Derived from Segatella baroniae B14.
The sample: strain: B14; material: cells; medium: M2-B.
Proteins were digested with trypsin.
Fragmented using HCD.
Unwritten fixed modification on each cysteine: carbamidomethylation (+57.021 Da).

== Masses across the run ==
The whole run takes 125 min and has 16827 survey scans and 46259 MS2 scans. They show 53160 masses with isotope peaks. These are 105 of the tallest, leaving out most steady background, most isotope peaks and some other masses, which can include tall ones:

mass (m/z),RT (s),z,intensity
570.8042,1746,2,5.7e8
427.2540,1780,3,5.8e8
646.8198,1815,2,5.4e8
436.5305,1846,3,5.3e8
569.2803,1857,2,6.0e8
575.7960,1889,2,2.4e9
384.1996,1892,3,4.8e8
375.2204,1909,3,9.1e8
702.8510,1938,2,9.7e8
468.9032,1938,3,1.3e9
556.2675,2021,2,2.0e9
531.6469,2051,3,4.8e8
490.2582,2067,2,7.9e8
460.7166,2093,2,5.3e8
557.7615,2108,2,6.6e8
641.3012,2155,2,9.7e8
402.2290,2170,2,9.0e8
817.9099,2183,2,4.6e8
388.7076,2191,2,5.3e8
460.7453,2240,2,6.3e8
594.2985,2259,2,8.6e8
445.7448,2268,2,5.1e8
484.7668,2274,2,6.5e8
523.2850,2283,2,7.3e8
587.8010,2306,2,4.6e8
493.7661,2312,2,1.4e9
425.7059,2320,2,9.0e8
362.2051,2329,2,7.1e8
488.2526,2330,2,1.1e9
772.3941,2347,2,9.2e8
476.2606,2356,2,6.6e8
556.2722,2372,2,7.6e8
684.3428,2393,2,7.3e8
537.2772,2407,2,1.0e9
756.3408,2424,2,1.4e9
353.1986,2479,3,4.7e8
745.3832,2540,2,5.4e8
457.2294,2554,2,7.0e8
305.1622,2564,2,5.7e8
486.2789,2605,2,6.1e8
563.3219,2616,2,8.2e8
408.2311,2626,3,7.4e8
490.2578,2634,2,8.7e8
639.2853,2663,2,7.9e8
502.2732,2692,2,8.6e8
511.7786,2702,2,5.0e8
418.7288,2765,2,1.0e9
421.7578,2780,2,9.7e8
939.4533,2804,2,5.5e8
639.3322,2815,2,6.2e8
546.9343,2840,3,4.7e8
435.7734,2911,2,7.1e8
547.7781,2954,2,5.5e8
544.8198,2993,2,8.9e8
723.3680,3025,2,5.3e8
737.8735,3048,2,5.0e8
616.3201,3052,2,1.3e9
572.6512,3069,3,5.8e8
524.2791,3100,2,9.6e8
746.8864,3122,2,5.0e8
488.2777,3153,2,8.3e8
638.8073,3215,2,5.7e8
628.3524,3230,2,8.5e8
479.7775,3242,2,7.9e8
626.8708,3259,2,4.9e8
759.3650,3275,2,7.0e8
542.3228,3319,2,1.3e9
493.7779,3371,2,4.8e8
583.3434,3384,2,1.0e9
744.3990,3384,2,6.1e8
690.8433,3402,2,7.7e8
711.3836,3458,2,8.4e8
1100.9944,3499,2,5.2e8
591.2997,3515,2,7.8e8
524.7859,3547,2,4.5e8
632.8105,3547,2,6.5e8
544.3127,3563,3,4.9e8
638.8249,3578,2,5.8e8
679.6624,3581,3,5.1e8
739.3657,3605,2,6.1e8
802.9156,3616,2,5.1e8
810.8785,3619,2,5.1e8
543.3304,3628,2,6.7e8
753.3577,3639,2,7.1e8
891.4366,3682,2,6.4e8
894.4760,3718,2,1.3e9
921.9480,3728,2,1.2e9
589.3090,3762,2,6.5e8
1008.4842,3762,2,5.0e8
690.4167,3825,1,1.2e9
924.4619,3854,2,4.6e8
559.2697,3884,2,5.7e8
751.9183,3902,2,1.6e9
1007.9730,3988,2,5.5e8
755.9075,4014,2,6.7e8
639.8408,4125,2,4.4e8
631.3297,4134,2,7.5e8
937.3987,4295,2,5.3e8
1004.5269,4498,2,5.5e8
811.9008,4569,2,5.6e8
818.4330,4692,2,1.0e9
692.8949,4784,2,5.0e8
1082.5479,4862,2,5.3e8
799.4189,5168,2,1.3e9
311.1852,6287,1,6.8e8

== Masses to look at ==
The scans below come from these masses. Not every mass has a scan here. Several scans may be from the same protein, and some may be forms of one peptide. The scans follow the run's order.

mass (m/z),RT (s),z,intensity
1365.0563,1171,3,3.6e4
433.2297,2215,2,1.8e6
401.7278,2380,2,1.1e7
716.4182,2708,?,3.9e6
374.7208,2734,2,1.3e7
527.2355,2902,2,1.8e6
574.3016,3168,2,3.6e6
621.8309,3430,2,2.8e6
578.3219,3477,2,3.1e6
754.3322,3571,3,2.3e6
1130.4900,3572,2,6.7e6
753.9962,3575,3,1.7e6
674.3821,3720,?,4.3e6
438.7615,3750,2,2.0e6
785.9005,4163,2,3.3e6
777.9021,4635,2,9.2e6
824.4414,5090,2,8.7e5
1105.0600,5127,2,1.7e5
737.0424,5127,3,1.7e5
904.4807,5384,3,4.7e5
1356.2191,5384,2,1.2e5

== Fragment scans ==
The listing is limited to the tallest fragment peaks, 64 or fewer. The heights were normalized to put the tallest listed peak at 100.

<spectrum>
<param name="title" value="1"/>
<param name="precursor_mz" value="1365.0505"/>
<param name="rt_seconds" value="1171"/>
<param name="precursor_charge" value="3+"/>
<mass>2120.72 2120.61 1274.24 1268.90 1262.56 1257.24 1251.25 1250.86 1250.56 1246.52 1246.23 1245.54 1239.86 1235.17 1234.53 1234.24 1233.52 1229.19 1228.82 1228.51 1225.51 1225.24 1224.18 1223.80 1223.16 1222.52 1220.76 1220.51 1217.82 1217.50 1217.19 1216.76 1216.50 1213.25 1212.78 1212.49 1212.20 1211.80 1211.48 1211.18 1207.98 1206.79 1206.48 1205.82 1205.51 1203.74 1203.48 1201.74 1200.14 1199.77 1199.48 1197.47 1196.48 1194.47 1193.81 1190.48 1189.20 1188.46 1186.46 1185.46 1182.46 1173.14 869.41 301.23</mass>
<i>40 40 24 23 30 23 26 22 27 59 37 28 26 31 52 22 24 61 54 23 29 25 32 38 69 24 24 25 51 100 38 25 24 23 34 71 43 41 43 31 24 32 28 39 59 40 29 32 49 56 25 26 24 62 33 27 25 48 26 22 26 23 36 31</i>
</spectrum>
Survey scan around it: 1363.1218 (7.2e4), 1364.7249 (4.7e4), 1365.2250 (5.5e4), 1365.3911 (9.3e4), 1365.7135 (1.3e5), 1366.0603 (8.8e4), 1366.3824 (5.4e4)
Annotation: none made
Candidates: no confident match

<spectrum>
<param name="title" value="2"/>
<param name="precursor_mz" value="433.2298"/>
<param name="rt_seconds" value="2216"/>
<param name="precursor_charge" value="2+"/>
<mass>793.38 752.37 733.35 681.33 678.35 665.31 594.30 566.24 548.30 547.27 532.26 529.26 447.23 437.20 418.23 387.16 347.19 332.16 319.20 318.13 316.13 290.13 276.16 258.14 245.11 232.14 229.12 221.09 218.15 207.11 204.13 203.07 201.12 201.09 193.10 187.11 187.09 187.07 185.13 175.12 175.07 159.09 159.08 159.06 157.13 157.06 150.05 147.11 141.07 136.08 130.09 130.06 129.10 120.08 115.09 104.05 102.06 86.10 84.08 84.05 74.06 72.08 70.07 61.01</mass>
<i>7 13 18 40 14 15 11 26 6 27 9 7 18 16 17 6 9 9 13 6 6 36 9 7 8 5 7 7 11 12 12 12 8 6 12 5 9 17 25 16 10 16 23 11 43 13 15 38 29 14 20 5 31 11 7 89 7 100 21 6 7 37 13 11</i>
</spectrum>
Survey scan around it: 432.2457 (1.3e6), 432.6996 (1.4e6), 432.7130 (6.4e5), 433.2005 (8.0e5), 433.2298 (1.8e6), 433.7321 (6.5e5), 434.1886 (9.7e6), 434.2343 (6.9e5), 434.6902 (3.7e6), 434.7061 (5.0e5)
Annotation:
m/z 175.12: y1
m/z 232.14: y2
m/z 447.23: y4
m/z 594.30: y5
m/z 681.33: y6
m/z 752.37: y7
m/z 185.13: b2
m/z 332.16: y6-H2O²⁺
m/z 157.13: a2
m/z 74.06: imm T
m/z 86.10: imm L/I
m/z 120.08: imm F
Candidates:
- LASFTNGR - confident
Source protein: Acetylornithine transaminase (PBR_2323, D8DU52, Segatella baroniae)
Probable co-eluting peptide: MWEAAEK/2 at m/z 432.70, with y1 147.11, y2 276.16, b2 318.13, y3 347.19, y4 418.23, y5 547.27, y6 733.35

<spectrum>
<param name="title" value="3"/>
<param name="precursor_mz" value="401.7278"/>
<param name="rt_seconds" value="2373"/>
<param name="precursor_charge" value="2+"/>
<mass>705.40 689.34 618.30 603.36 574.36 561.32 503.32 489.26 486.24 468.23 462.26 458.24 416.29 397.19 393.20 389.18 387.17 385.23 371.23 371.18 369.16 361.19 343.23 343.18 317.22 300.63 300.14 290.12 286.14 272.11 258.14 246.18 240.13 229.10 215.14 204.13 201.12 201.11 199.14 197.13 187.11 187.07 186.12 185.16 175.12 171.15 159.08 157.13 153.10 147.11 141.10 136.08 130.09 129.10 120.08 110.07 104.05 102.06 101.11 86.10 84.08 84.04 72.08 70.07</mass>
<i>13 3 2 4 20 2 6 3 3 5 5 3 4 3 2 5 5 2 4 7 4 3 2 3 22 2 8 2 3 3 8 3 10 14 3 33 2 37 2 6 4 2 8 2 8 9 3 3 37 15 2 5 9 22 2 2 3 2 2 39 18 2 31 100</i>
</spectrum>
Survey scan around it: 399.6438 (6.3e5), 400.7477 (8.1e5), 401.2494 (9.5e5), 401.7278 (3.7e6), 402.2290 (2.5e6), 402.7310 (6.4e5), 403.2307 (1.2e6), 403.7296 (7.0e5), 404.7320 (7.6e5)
Annotation:
m/z 147.11: y1
m/z 204.13: y2
m/z 317.22: y3
m/z 416.29: y4
m/z 503.32: y5
m/z 574.36: y6
m/z 705.40: y7
m/z 229.10: b2
m/z 300.14: b3
m/z 387.17: b4
m/z 486.24: b5
m/z 129.10: y1-H2O
m/z 130.09: y1-NH3
m/z 186.12: y2-H2O
m/z 187.11: y2-NH3
m/z 369.16: b4-H2O
m/z 468.23: b5-H2O
m/z 201.11: a2
m/z 458.24: a5
m/z 159.08: internal-AS
m/z 240.13: internal-ASV-H2O
m/z 258.14: internal-ASV
m/z 272.11: internal-MAS-H2O
m/z 290.12: internal-MAS
m/z 371.23: internal-ASVI
m/z 389.18: internal-MASV
m/z 70.07: imm P
m/z 72.08: imm V
m/z 84.08: imm K-NH3
m/z 86.10: imm L/I
m/z 101.11: imm K
m/z 104.05: imm M
Candidates:
- PMASVIGK - confident
Source protein: DUF6089 domain-containing protein (PBR_0537, D8DZS2, Segatella baroniae)

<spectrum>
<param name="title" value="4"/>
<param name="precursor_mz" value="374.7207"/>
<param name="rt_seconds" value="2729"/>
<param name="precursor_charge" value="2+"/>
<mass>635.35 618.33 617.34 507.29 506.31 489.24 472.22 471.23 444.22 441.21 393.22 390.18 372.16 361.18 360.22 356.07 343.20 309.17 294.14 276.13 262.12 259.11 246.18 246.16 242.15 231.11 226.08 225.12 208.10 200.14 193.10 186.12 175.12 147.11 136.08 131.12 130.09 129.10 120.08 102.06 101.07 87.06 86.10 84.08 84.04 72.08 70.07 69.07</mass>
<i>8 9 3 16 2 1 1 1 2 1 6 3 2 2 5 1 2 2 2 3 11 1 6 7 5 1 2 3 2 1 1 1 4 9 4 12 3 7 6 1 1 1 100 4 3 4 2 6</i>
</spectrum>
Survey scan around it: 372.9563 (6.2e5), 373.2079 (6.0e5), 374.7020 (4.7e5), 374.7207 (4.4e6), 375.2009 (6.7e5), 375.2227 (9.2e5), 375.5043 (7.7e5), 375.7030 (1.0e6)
Annotation: none made
Candidates: unidentified

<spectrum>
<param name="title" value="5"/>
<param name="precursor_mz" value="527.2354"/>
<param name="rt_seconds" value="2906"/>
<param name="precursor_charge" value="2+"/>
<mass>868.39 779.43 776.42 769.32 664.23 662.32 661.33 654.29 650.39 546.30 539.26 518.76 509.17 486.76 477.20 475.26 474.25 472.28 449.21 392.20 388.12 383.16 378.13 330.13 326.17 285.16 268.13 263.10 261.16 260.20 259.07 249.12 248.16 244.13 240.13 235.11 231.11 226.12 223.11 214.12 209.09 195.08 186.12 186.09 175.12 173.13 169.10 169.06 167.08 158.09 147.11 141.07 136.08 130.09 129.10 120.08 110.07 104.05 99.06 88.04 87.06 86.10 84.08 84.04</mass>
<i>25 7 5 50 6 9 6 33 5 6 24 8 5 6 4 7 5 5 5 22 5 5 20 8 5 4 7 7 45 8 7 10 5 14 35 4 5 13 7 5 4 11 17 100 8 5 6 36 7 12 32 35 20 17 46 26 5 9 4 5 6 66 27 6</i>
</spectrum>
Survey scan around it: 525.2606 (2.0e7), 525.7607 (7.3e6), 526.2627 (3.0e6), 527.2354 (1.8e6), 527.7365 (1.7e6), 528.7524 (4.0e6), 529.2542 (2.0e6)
Annotation:
m/z 147.11: y1
m/z 261.16: y2
m/z 392.20: y3
m/z 539.26: y4
m/z 654.29: y5
m/z 769.32: y6
m/z 868.39: y7
m/z 186.09: b2
m/z 285.16: b3
m/z 129.10: y1-H2O
m/z 130.09: y1-NH3
m/z 244.13: y2-NH3
m/z 169.06: b2-NH3
m/z 268.13: b3-NH3
m/z 383.16: b4-NH3
m/z 158.09: a2
m/z 186.12: internal-NV-CO
m/z 214.12: internal-NV
m/z 235.11: internal-DF-CO
m/z 263.10: internal-DF
m/z 330.13: internal-VDD
m/z 378.13: internal-DDF
m/z 477.20: internal-VDDF
m/z 84.08: imm K-NH3
m/z 87.06: imm N
m/z 88.04: imm D
m/z 104.05: imm M
m/z 120.08: imm F
Candidates:
- ANVDDFMNK - confident
Source protein: Acetylornithine transaminase (PBR_2323, D8DU52, Segatella baroniae)

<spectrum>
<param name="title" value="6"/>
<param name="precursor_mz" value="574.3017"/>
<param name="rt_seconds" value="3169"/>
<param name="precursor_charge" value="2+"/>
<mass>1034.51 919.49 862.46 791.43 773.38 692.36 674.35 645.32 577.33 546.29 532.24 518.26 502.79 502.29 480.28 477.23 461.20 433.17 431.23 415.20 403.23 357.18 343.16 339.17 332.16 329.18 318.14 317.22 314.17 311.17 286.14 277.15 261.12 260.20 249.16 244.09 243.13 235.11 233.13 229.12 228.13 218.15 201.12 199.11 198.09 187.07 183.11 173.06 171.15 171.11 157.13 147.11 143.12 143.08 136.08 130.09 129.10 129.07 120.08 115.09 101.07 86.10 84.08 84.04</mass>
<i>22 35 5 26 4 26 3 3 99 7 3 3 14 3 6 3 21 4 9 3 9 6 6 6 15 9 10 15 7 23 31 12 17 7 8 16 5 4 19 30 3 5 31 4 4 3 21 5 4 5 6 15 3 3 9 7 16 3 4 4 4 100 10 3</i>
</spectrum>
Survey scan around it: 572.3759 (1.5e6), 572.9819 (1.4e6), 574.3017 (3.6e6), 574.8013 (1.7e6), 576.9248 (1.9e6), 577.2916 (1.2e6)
Annotation:
m/z 147.11: y1
m/z 260.20: y2
m/z 317.22: y3
m/z 480.28: y4
m/z 577.33: y5
m/z 692.36: y6
m/z 791.43: y7
m/z 862.46: y8
m/z 919.49: y9
m/z 1034.51: y10
m/z 229.12: b2
m/z 286.14: b3
m/z 357.18: b4
m/z 129.10: y1-H2O
m/z 130.09: y1-NH3
m/z 674.35: y6-H2O
m/z 339.17: b4-H2O
m/z 201.12: a2
m/z 329.18: a4
m/z 101.07: internal-GA-CO
m/z 129.07: internal-GA
m/z 143.12: internal-AV-CO
m/z 171.11: internal-AV
m/z 173.06: internal-DG
m/z 228.13: internal-GAV
m/z 233.13: internal-PY-CO
m/z 244.09: internal-DGA
m/z 261.12: internal-PY
m/z 318.14: internal-PYG
m/z 343.16: internal-DGAV
m/z 431.23: internal-PYGI
m/z 433.17: internal-DPYG
m/z 84.08: imm K-NH3
m/z 86.10: imm L/I
m/z 136.08: imm Y
Candidates:
- LDGAVDPYGIK - confident
Source protein: DUF6089 domain-containing protein (PBR_0537, D8DZS2, Segatella baroniae)

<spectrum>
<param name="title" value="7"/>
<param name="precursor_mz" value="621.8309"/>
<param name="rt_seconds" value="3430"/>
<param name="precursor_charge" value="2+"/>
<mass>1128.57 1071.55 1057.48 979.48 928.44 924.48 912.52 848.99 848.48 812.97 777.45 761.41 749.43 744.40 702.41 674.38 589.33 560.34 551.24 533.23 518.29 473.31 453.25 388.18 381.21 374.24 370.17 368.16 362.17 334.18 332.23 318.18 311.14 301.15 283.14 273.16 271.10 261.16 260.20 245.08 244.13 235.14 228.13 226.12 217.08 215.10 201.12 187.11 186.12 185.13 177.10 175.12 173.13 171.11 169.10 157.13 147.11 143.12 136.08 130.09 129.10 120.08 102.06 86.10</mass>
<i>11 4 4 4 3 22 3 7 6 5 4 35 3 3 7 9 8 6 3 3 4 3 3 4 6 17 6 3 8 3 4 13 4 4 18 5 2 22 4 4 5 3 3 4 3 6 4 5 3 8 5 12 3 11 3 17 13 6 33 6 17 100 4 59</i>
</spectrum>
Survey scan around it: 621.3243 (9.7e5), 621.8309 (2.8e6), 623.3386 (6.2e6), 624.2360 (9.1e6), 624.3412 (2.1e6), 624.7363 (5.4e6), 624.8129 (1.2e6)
Annotation:
m/z 147.11: y1
m/z 261.16: y2
m/z 374.24: y3
m/z 473.31: y4
m/z 560.34: y5
m/z 674.38: y6
m/z 761.41: y7
m/z 381.21: y7²⁺
m/z 924.48: y8
m/z 1071.55: y9
m/z 1128.57: y10
m/z 171.11: b2
m/z 318.18: b3
m/z 129.10: y1-H2O
m/z 130.09: y1-NH3
m/z 244.13: y2-NH3
m/z 143.12: a2
m/z 169.10: internal-SV-H2O
m/z 187.11: internal-SV
m/z 228.13: internal-IN
m/z 283.14: internal-FY-CO
m/z 301.15: internal-NSV
m/z 311.14: internal-FY
m/z 388.18: internal-SNSV
m/z 86.10: imm L/I
m/z 120.08: imm F
m/z 136.08: imm Y
Candidates:
- LGFYSNSVINK at M+1 - confident
Source protein: Acetylornithine transaminase (PBR_2323, D8DU52, Segatella baroniae)

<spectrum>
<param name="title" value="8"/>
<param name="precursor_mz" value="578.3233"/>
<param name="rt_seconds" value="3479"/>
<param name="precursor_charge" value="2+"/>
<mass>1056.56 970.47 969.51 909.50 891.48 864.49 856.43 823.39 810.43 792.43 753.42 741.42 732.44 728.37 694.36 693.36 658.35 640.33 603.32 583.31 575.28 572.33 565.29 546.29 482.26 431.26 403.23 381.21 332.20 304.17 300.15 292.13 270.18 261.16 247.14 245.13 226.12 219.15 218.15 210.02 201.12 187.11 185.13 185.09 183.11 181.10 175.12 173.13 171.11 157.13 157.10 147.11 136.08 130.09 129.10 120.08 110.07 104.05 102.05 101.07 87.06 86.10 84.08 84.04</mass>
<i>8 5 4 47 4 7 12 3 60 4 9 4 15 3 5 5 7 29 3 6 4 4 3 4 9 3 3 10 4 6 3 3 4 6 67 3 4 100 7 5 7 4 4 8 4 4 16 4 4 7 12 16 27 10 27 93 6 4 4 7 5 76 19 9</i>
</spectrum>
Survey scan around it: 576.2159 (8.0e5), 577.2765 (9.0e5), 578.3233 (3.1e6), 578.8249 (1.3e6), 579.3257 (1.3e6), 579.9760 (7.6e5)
Annotation:
m/z 147.11: y1
m/z 218.15: y2
m/z 381.21: y3
m/z 482.26: y4
m/z 583.31: y5
m/z 640.33: y6
m/z 753.42: y7
m/z 810.43: y8
m/z 909.50: y9
m/z 247.14: b2
m/z 403.23: b4
m/z 129.10: y1-H2O
m/z 130.09: y1-NH3
m/z 201.12: y2-NH3
m/z 565.29: y5-H2O
m/z 792.43: y8-H2O
m/z 219.15: a2
m/z 157.10: internal-VG
m/z 171.11: internal-GL
m/z 270.18: internal-VGL
m/z 304.17: internal-FVG
m/z 84.08: imm K-NH3
m/z 86.10: imm L/I
m/z 120.08: imm F
m/z 136.08: imm Y
Candidates:
- VFVGLGTTYAK - confident
Source protein: DUF6089 domain-containing protein (PBR_0537, D8DZS2, Segatella baroniae)

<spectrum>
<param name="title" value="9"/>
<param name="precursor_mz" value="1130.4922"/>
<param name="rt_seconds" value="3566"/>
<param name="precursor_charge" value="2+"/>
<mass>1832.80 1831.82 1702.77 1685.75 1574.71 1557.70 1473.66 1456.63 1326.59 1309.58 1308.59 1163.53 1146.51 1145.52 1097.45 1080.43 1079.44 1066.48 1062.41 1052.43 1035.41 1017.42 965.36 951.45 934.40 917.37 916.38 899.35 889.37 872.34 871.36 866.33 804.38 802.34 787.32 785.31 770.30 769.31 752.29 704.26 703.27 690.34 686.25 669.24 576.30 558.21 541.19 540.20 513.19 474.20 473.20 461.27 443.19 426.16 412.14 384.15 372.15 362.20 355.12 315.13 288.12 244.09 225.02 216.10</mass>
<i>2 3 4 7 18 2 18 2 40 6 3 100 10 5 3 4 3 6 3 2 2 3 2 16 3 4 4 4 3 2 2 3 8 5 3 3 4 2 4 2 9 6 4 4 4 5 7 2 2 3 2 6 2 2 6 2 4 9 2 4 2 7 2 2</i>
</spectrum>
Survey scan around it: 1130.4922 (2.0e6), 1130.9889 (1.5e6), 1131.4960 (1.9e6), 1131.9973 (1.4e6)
Annotation:
m/z 362.20: y3
m/z 461.27: y4
m/z 690.34: y6
m/z 804.38: y7
m/z 951.45: y8
m/z 1066.48: y9
m/z 1163.53: y10
m/z 1326.59: y11
m/z 1473.66: y12
m/z 1574.71: y13
m/z 1702.77: y14
m/z 1831.82: y15
m/z 244.09: b3
m/z 315.13: b4
m/z 558.21: b6
m/z 787.32: b8
m/z 934.40: b9
m/z 1097.45: b10
m/z 1145.52: y10-H2O
m/z 1146.51: y10-NH3
m/z 1308.59: y11-H2O
m/z 1309.58: y11-NH3
m/z 1557.70: y13-NH3
m/z 1685.75: y14-NH3
m/z 412.14: b5-NH3
m/z 541.19: b6-NH3
m/z 669.24: b7-NH3
m/z 769.31: b8-H2O
m/z 770.30: b8-NH3
m/z 916.38: b9-H2O
m/z 917.37: b9-NH3
m/z 1079.44: b10-H2O
m/z 1080.43: b10-NH3
m/z 216.10: a3
m/z 372.15: internal-NEQ
m/z 443.19: internal-ANEQ
m/z 473.20: internal-NEQT
m/z 474.20: internal-PDFN
m/z 703.27: internal-PDFNND
Candidates:
- GDAANEQTFYPDFNNDVSQK - confident
Source protein: DUF6089 domain-containing protein (PBR_0537, D8DZS2, Segatella baroniae)

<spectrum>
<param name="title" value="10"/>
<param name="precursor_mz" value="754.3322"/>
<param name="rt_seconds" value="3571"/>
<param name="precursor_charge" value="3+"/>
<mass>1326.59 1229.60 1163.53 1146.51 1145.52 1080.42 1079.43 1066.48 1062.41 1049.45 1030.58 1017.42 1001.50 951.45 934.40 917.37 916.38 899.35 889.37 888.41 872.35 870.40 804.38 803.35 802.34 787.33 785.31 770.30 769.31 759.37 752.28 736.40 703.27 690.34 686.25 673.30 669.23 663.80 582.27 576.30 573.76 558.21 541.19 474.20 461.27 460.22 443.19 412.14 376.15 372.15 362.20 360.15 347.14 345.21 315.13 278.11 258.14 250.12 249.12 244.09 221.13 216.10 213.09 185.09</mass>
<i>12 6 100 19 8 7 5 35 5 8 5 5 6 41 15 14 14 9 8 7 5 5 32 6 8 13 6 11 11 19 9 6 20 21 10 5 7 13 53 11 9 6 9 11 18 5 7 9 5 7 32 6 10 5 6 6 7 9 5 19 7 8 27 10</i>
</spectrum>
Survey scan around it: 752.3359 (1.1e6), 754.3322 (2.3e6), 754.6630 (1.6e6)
Annotation:
m/z 362.20: y3
m/z 461.27: y4
m/z 576.30: y5
m/z 690.34: y6
m/z 804.38: y7
m/z 951.45: y8
m/z 1066.48: y9
m/z 1163.53: y10
m/z 582.27: y10²⁺
m/z 1326.59: y11
m/z 663.80: y11²⁺
m/z 244.09: b3
m/z 315.13: b4
m/z 558.21: b6
m/z 787.33: b8
m/z 934.40: b9
m/z 258.14: y2-NH3
m/z 1049.45: y9-NH3
m/z 1145.52: y10-H2O
m/z 1146.51: y10-NH3
m/z 573.76: y10-NH3²⁺
m/z 412.14: b5-NH3
m/z 541.19: b6-NH3
m/z 769.31: b8-H2O
m/z 916.38: b9-H2O
m/z 917.37: b9-NH3
m/z 1080.42: b10-NH3
m/z 216.10: a3
m/z 185.09: internal-PD-CO
m/z 213.09: internal-PD
m/z 221.13: internal-TF-CO
m/z 249.12: internal-TF
m/z 360.15: internal-PDF
m/z 372.15: internal-NEQ
m/z 443.19: internal-ANEQ
m/z 474.20: internal-PDFN
m/z 703.27: internal-PDFNND
Candidates:
- GDAANEQTFYPDFNNDVSQK at M+1 - confident
Source protein: DUF6089 domain-containing protein (PBR_0537, D8DZS2, Segatella baroniae)

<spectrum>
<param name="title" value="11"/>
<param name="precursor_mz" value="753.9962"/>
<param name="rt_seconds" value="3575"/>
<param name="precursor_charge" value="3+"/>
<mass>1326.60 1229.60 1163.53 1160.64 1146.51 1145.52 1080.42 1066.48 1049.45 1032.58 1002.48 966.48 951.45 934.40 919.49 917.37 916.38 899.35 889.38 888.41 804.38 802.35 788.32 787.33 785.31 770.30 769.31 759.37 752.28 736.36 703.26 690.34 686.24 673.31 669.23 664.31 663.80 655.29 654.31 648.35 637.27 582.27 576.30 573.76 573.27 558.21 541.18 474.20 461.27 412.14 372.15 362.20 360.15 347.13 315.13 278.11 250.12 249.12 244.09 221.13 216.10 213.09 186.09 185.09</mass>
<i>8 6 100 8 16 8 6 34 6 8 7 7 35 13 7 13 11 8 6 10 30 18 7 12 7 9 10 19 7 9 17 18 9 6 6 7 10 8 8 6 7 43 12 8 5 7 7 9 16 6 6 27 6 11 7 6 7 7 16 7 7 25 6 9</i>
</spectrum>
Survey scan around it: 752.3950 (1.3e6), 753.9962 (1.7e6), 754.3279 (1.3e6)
Same neutral mass as scan 9, at another charge and at about the same time. Recurring here: scan 9's y3, y4, y6, y7, y8, y9, y10 and y11.
Annotation:
m/z 362.20: y3
m/z 461.27: y4
m/z 576.30: y5
m/z 690.34: y6
m/z 804.38: y7
m/z 951.45: y8
m/z 1066.48: y9
m/z 1163.53: y10
m/z 582.27: y10²⁺
m/z 1326.60: y11
m/z 663.80: y11²⁺
m/z 244.09: b3
m/z 315.13: b4
m/z 558.21: b6
m/z 787.33: b8
m/z 934.40: b9
m/z 673.31: y6-NH3
m/z 1049.45: y9-NH3
m/z 1145.52: y10-H2O
m/z 1146.51: y10-NH3
m/z 573.27: y10-H2O²⁺
m/z 573.76: y10-NH3²⁺
m/z 655.29: y11-NH3²⁺
m/z 412.14: b5-NH3
m/z 669.23: b7-NH3
m/z 769.31: b8-H2O
m/z 770.30: b8-NH3
m/z 916.38: b9-H2O
m/z 917.37: b9-NH3
m/z 1080.42: b10-NH3
m/z 216.10: a3
m/z 185.09: internal-PD-CO
m/z 186.09: internal-AN
m/z 213.09: internal-PD
m/z 221.13: internal-TF-CO
m/z 249.12: internal-TF
m/z 360.15: internal-PDF
m/z 372.15: internal-NEQ
m/z 474.20: internal-PDFN
m/z 703.26: internal-PDFNND
Candidates:
- GDAANEQTFYPDFNNDVSQK - confident
Source protein: DUF6089 domain-containing protein (PBR_0537, D8DZS2, Segatella baroniae)

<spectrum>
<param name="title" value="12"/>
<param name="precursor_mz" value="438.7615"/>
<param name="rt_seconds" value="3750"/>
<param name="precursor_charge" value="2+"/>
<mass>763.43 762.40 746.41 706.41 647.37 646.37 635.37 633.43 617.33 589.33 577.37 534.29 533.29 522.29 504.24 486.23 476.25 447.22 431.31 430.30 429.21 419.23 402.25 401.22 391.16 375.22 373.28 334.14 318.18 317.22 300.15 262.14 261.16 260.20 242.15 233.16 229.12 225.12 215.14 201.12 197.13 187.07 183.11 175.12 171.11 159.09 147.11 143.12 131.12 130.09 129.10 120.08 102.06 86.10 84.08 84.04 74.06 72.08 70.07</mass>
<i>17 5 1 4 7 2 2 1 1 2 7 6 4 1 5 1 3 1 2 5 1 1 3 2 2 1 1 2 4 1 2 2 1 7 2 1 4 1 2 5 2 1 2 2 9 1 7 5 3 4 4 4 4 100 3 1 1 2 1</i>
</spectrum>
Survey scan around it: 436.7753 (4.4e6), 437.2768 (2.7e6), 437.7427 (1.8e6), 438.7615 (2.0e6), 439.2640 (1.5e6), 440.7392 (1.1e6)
Annotation:
m/z 147.11: y1
m/z 260.20: y2
m/z 373.28: y3
m/z 430.30: y4
m/z 577.37: y5
m/z 706.41: y6
m/z 763.43: y7
m/z 171.11: b2
m/z 300.15: b3
m/z 447.22: b4
m/z 504.24: b5
m/z 617.33: b6
m/z 129.10: y1-H2O
m/z 130.09: y1-NH3
m/z 746.41: y7-NH3
m/z 429.21: b4-H2O
m/z 486.23: b5-H2O
m/z 143.12: a2
m/z 419.23: a4
m/z 476.25: a5
m/z 589.33: a6
m/z 187.07: internal-GE
m/z 318.18: internal-FGL
m/z 334.14: internal-GEF
m/z 391.16: internal-GEFG
m/z 84.04: imm E-H2O
m/z 84.08: imm K-NH3
m/z 86.10: imm L/I
m/z 102.06: imm E
m/z 120.08: imm F
Candidates:
- LGEFGLIK - confident
Source protein: Thiamine-monophosphate kinase (thiL, D8E085, Segatella baroniae)

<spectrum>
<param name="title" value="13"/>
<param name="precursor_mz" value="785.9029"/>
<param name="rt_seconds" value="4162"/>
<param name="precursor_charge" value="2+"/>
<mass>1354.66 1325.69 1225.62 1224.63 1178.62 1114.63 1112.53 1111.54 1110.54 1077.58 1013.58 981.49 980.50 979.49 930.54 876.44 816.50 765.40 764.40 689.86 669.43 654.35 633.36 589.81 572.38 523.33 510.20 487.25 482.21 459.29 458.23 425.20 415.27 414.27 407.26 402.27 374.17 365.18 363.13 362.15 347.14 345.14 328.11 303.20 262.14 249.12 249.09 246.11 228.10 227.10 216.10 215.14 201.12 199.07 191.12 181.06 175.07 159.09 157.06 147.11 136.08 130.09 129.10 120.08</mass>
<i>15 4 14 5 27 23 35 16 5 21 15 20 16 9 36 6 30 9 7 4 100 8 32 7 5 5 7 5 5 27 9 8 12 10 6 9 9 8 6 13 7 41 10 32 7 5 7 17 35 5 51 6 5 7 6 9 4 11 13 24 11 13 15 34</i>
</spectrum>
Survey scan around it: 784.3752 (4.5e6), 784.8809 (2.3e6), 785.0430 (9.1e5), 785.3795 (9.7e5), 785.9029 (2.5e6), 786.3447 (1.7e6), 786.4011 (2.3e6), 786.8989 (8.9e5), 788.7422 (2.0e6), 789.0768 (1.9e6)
Annotation:
m/z 147.11: y1
m/z 303.20: y3
m/z 402.27: y4
m/z 459.29: y5
m/z 669.43: y7
m/z 816.50: y8
m/z 930.54: y9
m/z 1077.58: y10
m/z 1178.62: y11
m/z 589.81: y11²⁺
m/z 1325.69: y12
m/z 175.07: b2
m/z 246.11: b3
m/z 129.10: y1-H2O
m/z 130.09: y1-NH3
m/z 1013.58: y10-CH4SO
m/z 1114.63: y11-CH4SO
m/z 654.35: y12-H2O²⁺
m/z 689.86: y13-H2O²⁺
m/z 157.06: b2-H2O
m/z 228.10: b3-H2O
m/z 249.09: internal-TM[+15.9949]
m/z 249.12: internal-FT
m/z 363.13: internal-TM[+15.9949]N
m/z 510.20: internal-FTM[+15.9949]N
m/z 523.33: internal-PLGVGV
m/z 120.08: imm F
Candidates:
- SSAFTM[+15.9949]NFPLGVGVK - confident
Source protein: DUF6089 domain-containing protein (PBR_0537, D8DZS2, Segatella baroniae)

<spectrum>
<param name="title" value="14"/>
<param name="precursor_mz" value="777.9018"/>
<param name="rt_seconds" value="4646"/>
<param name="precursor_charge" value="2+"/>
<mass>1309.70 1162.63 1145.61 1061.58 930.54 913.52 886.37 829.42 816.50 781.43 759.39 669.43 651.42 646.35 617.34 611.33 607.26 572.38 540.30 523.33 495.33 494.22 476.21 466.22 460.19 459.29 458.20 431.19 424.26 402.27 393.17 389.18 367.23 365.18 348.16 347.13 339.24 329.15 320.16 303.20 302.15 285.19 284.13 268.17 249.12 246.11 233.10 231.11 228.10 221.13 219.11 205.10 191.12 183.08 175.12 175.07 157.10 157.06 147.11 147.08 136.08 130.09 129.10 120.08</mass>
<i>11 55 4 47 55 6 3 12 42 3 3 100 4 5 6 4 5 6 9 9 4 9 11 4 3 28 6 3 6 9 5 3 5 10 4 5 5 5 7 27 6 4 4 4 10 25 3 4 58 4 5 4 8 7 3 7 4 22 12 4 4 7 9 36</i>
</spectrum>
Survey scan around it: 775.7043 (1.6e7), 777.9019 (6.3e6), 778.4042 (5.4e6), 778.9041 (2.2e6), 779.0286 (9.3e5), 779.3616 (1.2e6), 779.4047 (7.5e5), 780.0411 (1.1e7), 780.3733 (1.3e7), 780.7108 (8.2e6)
Compared with scan 13, this peptide measures about 16.00 Da lighter. Recurring here: that scan's b3, y1, y3, y4, y5, y7, y8 and y9. Shifted by that mass: that scan's y10 to 1061.58, y11 to 1162.63, y12 to 1309.70.
Annotation:
m/z 147.11: y1
m/z 303.20: y3
m/z 402.27: y4
m/z 459.29: y5
m/z 572.38: y6
m/z 669.43: y7
m/z 816.50: y8
m/z 930.54: y9
m/z 1061.58: y10
m/z 1162.63: y11
m/z 1309.70: y12
m/z 175.07: b2
m/z 246.11: b3
m/z 393.17: b4
m/z 494.22: b5
m/z 886.37: b8
m/z 129.10: y1-H2O
m/z 130.09: y1-NH3
m/z 285.19: y3-H2O
m/z 913.52: y9-NH3
m/z 1145.61: y11-NH3
m/z 646.35: y12-H2O²⁺
m/z 157.06: b2-H2O
m/z 228.10: b3-H2O
m/z 476.21: b5-H2O
m/z 607.26: b6-H2O
m/z 147.08: a2
m/z 365.18: a4
m/z 157.10: internal-GV
m/z 191.12: internal-AF-CO
m/z 205.10: internal-TM-CO
m/z 219.11: internal-AF
m/z 221.13: internal-FT-CO
m/z 231.11: internal-FT-H2O
m/z 233.10: internal-TM
m/z 249.12: internal-FT
m/z 268.17: internal-PLG
m/z 302.15: internal-AFT-H2O
m/z 320.16: internal-AFT
m/z 367.23: internal-PLGV
m/z 424.26: internal-PLGVG
m/z 523.33: internal-PLGVGV
m/z 120.08: imm F
Candidates:
- SSAFTMNFPLGVGVK - confident
Source protein: DUF6089 domain-containing protein (PBR_0537, D8DZS2, Segatella baroniae)

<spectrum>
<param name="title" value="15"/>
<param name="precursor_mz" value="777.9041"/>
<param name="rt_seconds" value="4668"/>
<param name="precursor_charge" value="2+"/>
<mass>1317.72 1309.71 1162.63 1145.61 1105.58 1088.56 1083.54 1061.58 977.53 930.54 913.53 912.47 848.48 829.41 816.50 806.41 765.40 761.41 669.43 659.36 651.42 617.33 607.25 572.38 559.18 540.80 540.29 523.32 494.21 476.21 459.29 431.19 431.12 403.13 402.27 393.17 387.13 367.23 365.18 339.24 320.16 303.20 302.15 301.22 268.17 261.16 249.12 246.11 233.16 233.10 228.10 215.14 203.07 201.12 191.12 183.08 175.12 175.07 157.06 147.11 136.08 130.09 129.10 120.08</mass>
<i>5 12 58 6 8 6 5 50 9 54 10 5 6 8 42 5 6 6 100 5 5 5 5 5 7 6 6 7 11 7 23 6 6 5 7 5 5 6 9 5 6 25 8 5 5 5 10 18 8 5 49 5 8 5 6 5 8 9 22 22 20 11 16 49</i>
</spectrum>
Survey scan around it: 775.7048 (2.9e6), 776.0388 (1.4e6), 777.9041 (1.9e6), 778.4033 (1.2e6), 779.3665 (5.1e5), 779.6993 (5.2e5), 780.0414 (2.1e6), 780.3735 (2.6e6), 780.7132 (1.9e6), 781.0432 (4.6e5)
Same precursor as scan 14 and at about the same time. Shared peaks include scan 14's y5, y6, y7, y8, y9, y10, y11 and y12.
Annotation:
m/z 147.11: y1
m/z 303.20: y3
m/z 402.27: y4
m/z 459.29: y5
m/z 572.38: y6
m/z 669.43: y7
m/z 816.50: y8
m/z 930.54: y9
m/z 1061.58: y10
m/z 1162.63: y11
m/z 1309.71: y12
m/z 175.07: b2
m/z 246.11: b3
m/z 129.10: y1-H2O
m/z 130.09: y1-NH3
m/z 1145.61: y11-NH3
m/z 157.06: b2-H2O
m/z 228.10: b3-H2O
m/z 476.21: b5-H2O
m/z 607.25: b6-H2O
m/z 233.10: internal-TM
m/z 249.12: internal-FT
m/z 268.17: internal-PLG
m/z 302.15: internal-AFT-H2O
m/z 320.16: internal-AFT
m/z 367.23: internal-PLGV
m/z 523.32: internal-PLGVGV
m/z 120.08: imm F
Candidates:
- SSAFTMNFPLGVGVK - confident
Source protein: DUF6089 domain-containing protein (PBR_0537, D8DZS2, Segatella baroniae)

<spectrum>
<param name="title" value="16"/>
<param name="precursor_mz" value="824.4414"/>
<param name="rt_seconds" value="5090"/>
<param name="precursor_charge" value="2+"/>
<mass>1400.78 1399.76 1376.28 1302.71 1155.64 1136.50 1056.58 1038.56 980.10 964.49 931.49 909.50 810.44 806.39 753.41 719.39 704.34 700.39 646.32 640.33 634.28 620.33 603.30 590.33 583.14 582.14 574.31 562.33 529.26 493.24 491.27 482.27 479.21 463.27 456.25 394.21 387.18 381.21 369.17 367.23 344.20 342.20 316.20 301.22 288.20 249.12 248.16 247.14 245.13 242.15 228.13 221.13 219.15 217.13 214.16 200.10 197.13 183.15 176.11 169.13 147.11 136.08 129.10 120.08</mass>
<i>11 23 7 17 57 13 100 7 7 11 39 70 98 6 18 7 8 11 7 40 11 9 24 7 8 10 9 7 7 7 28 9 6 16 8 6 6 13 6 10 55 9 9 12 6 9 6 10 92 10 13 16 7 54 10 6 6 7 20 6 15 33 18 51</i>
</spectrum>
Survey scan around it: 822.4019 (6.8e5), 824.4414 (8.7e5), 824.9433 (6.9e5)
Compared with scan 8, the neutral mass is about 492.24 Da heavier. Shared peaks include that scan's y1, y3, y4, y6, y7, y8 and y9.
Annotation:
m/z 147.11: y1
m/z 381.21: y3
m/z 482.27: y4
m/z 640.33: y6
m/z 753.41: y7
m/z 810.44: y8
m/z 909.50: y9
m/z 1056.58: y10
m/z 1155.64: y11
m/z 1302.71: y12
m/z 1399.76: y13
m/z 700.39: y13²⁺
m/z 249.12: b2
m/z 493.24: b4
m/z 129.10: y1-H2O
m/z 1038.56: y10-H2O
m/z 574.31: b5-H2O
m/z 221.13: a2
m/z 217.13: internal-PF-CO
m/z 219.15: internal-FV-CO
m/z 228.13: internal-GLG
m/z 245.13: internal-PF
m/z 247.14: internal-FV
m/z 344.20: internal-PFV
m/z 394.21: internal-FVF
m/z 491.27: internal-PFVF
m/z 590.33: internal-PFVFV
m/z 120.08: imm F
m/z 136.08: imm Y
Candidates:
- FTPFVFVGLGTTYAK - confident
Source protein: DUF6089 domain-containing protein (PBR_0537, D8DZS2, Segatella baroniae)

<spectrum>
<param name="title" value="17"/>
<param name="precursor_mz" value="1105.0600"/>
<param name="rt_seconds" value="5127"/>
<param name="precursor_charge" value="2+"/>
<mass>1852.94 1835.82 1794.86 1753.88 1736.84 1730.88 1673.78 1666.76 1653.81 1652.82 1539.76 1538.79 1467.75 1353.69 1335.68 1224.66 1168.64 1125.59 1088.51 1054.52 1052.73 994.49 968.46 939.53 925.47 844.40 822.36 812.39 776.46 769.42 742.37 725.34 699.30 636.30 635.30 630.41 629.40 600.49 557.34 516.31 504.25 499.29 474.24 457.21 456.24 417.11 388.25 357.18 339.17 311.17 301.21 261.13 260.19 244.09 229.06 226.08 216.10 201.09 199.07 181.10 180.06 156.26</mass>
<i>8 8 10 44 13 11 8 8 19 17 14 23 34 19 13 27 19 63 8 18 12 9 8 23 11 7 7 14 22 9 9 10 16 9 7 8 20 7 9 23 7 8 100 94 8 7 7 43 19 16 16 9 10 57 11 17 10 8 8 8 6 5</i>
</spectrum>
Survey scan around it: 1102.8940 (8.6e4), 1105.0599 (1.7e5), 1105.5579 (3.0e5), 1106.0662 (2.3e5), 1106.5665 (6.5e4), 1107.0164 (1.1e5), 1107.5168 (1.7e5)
Annotation:
m/z 260.19: y2
m/z 388.25: y3
m/z 516.31: y4
m/z 629.40: y5
m/z 776.46: y6
m/z 939.53: y7
m/z 1125.59: y9
m/z 1224.66: y10
m/z 1353.69: y11
m/z 1467.75: y12
m/z 1538.79: y13
m/z 1652.82: y14
m/z 1753.88: y15
m/z 1852.94: y16
m/z 244.09: b2
m/z 357.18: b3
m/z 456.24: b4
m/z 742.37: b7
m/z 499.29: y4-NH3
m/z 1335.68: y11-H2O
m/z 1736.84: y15-NH3
m/z 226.08: b2-H2O
m/z 339.17: b3-H2O
m/z 725.34: b7-NH3
m/z 216.10: a2
m/z 1653.81: y14 M+1
Candidates:
- ENLVTNANEVGEYFIQQLK - confident
Source protein: Acetylornithine transaminase (PBR_2323, D8DU52, Segatella baroniae)

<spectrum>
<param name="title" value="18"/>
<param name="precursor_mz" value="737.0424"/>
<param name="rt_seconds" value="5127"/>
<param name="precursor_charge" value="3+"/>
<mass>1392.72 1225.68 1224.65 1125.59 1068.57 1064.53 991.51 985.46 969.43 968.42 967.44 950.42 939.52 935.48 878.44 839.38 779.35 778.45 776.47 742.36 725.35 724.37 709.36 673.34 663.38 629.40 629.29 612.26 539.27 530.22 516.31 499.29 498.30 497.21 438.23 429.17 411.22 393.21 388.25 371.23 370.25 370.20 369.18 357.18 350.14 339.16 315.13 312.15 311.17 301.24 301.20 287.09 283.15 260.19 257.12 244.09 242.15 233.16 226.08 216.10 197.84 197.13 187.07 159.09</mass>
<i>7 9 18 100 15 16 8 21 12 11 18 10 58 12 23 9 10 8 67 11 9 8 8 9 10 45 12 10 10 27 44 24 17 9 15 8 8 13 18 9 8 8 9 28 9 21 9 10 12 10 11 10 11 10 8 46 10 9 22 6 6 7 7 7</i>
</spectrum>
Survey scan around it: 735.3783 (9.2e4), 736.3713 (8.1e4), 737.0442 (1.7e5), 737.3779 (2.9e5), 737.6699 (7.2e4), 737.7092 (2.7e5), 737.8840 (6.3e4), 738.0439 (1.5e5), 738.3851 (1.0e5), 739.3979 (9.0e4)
The same neutral mass as scan 17, at another charge and at about the same time. Shared peaks include scan 17's y2, y3, y4, y5, y6, y7, y9 and y10.
Annotation:
m/z 260.19: y2
m/z 388.25: y3
m/z 516.31: y4
m/z 629.40: y5
m/z 776.47: y6
m/z 939.52: y7
m/z 1068.57: y8
m/z 1125.59: y9
m/z 1224.65: y10
m/z 244.09: b2
m/z 357.18: b3
m/z 742.36: b7
m/z 985.46: b9
m/z 371.23: y3-NH3
m/z 498.30: y4-H2O
m/z 499.29: y4-NH3
m/z 226.08: b2-H2O
m/z 339.16: b3-H2O
m/z 438.23: b4-H2O
m/z 539.27: b5-H2O
m/z 724.37: b7-H2O
m/z 725.35: b7-NH3
m/z 839.38: b8-NH3
m/z 967.44: b9-H2O
m/z 968.42: b9-NH3
m/z 216.10: a2
m/z 187.07: internal-GE
m/z 242.15: internal-IQ
m/z 257.12: internal-QQ
m/z 315.13: internal-ANE
m/z 429.17: internal-NANE
Candidates:
- ENLVTNANEVGEYFIQQLK - confident
Source protein: Acetylornithine transaminase (PBR_2323, D8DU52, Segatella baroniae)

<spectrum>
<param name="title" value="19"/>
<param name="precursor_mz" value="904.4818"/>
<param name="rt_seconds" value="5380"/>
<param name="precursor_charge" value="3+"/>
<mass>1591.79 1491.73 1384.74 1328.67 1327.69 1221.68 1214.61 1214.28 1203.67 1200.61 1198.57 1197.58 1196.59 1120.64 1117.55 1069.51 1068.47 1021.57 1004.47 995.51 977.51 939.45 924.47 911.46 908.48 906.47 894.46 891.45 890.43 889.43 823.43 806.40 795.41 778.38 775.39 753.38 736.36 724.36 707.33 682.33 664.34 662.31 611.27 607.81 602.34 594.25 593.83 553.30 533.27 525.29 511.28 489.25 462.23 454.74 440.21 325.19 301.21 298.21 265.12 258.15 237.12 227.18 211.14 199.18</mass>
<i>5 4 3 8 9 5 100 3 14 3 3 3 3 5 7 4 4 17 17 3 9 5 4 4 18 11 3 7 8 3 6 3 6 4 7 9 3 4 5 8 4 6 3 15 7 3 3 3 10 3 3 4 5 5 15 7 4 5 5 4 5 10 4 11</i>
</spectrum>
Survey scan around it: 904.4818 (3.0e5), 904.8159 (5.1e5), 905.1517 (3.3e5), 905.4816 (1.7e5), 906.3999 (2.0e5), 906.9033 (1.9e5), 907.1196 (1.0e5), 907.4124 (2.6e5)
Annotation:
m/z 462.23: y3
m/z 533.27: y4
m/z 662.31: y5
m/z 775.39: y6
m/z 890.43: y7
m/z 1004.47: y8
m/z 1117.55: y9
m/z 1214.61: y10
m/z 607.81: y10²⁺
m/z 1327.69: y11
m/z 664.34: y11²⁺
m/z 1591.79: y13
m/z 227.18: b2
m/z 298.21: b3
m/z 908.48: b9
m/z 1021.57: b10
m/z 1120.64: b11
m/z 1221.68: b12
m/z 1384.74: b13
m/z 258.15: y2-H2O
m/z 1196.59: y10-H2O
m/z 1197.58: y10-NH3
m/z 891.45: b9-NH3
m/z 1203.67: b12-H2O
m/z 199.18: a2
m/z 211.14: internal-PI
m/z 237.12: internal-TY-CO
m/z 265.12: internal-TY
m/z 325.19: internal-PIN
m/z 440.21: internal-PIND
m/z 611.27: internal-PINDNG
m/z 1198.57: y10-NH3 M+1
Candidates:
- IIAPINDNGLVTYLPLNDLEAWEK - confident
Source protein: Acetylornithine transaminase (PBR_2323, D8DU52, Segatella baroniae)

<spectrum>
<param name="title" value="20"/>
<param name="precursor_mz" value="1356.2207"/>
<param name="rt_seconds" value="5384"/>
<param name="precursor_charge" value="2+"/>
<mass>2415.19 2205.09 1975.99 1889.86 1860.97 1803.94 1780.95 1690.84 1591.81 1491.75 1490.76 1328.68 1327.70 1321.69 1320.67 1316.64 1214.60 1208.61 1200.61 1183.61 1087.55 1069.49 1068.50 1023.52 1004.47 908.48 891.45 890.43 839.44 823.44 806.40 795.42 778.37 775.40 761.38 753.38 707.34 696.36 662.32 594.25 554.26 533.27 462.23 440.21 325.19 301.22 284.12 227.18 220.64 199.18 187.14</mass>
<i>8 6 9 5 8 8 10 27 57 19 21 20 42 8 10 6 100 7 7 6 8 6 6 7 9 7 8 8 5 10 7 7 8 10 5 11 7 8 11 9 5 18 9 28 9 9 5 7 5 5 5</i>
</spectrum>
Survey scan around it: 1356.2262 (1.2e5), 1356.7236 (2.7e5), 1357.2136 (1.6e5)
Same neutral mass as scan 19, in a different charge state and at about the same time. Recurring here: scan 19's y4, y5, y6, y7, y8, y10, y11 and y13.
Annotation:
m/z 462.23: y3
m/z 533.27: y4
m/z 662.32: y5
m/z 775.40: y6
m/z 890.43: y7
m/z 1004.47: y8
m/z 1214.60: y10
m/z 1327.70: y11
m/z 1490.76: y12
m/z 1591.81: y13
m/z 1690.84: y14
m/z 1803.94: y15
m/z 1860.97: y16
m/z 227.18: b2
m/z 908.48: b9
m/z 891.45: b9-NH3
m/z 199.18: a2
m/z 325.19: internal-PIN
m/z 440.21: internal-PIND
m/z 554.26: internal-PINDN
Candidates:
- IIAPINDNGLVTYLPLNDLEAWEK - confident
Source protein: Acetylornithine transaminase (PBR_2323, D8DU52, Segatella baroniae)

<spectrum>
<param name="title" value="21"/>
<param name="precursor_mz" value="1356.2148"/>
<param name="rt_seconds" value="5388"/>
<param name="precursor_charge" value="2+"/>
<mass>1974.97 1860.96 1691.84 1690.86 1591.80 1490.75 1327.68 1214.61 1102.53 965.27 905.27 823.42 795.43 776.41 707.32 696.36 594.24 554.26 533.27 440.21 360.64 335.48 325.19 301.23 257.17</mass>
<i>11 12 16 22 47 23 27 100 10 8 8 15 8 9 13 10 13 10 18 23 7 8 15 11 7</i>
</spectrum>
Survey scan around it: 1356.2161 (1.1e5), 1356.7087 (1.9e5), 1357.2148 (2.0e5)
The same neutral mass as scan 19, in a different charge state and at about the same time. The peaks in common include that scan's y4, y10, y11 and y13.
Annotation:
m/z 533.27: y4
m/z 1214.61: y10
m/z 1327.68: y11
m/z 1490.75: y12
m/z 1591.80: y13
m/z 1690.86: y14
m/z 1860.96: y16
m/z 325.19: internal-PIN
m/z 440.21: internal-PIND
m/z 554.26: internal-PINDN
Candidates:
- IIAPINDNGLVTYLPLNDLEAWEK - fairly confident
Source protein: Acetylornithine transaminase (PBR_2323, D8DU52, Segatella baroniae)

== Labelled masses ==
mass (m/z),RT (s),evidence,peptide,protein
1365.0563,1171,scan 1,unknown,-
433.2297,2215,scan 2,LASFTNGR,Acetylornithine transaminase (D8DU52)
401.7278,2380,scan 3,PMASVIGK,DUF6089 domain-containing protein (D8DZS2)
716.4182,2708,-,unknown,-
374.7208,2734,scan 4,unknown,-
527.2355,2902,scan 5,ANVDDFMNK,Acetylornithine transaminase (D8DU52)
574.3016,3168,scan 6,LDGAVDPYGIK,DUF6089 domain-containing protein (D8DZS2)
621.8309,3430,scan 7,LGFYSNSVINK at M+1,Acetylornithine transaminase (D8DU52)
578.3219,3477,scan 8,VFVGLGTTYAK,DUF6089 domain-containing protein (D8DZS2)
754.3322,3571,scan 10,GDAANEQTFYPDFNNDVSQK at M+1,DUF6089 domain-containing protein (D8DZS2)
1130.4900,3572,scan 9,GDAANEQTFYPDFNNDVSQK,DUF6089 domain-containing protein (D8DZS2)
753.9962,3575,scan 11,GDAANEQTFYPDFNNDVSQK,DUF6089 domain-containing protein (D8DZS2)
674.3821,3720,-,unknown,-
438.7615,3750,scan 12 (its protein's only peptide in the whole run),LGEFGLIK,thiL (rests on one peptide)
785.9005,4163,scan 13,SSAFTM[+15.9949]NFPLGVGVK,DUF6089 domain-containing protein (D8DZS2)
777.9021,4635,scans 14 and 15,SSAFTMNFPLGVGVK,DUF6089 domain-containing protein (D8DZS2)
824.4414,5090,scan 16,FTPFVFVGLGTTYAK,DUF6089 domain-containing protein (D8DZS2)
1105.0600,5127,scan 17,ENLVTNANEVGEYFIQQLK,Acetylornithine transaminase (D8DU52)
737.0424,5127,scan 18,ENLVTNANEVGEYFIQQLK,Acetylornithine transaminase (D8DU52)
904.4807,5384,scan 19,IIAPINDNGLVTYLPLNDLEAWEK,Acetylornithine transaminase (D8DU52)
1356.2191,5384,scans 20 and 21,IIAPINDNGLVTYLPLNDLEAWEK,Acetylornithine transaminase (D8DU52)

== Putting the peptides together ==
- Scans 2, 5, 7, 17, 18, 19, 20 and 21: 5 peptides of Acetylornithine transaminase (PBR_2323, D8DU52, Segatella baroniae). These scans cover residues 60-70, 106-113, 139-162, 285-303 and 364-372 of its 380 residues.
- Scans 3, 6, 8, 9, 10, 11, 13, 14, 15 and 16: 6 peptides of DUF6089 domain-containing protein (PBR_0537, D8DZS2, Segatella baroniae). These scans cover residues 36-43, 63-82, 117-131, 141-155 and 178-188 of its 221 residues.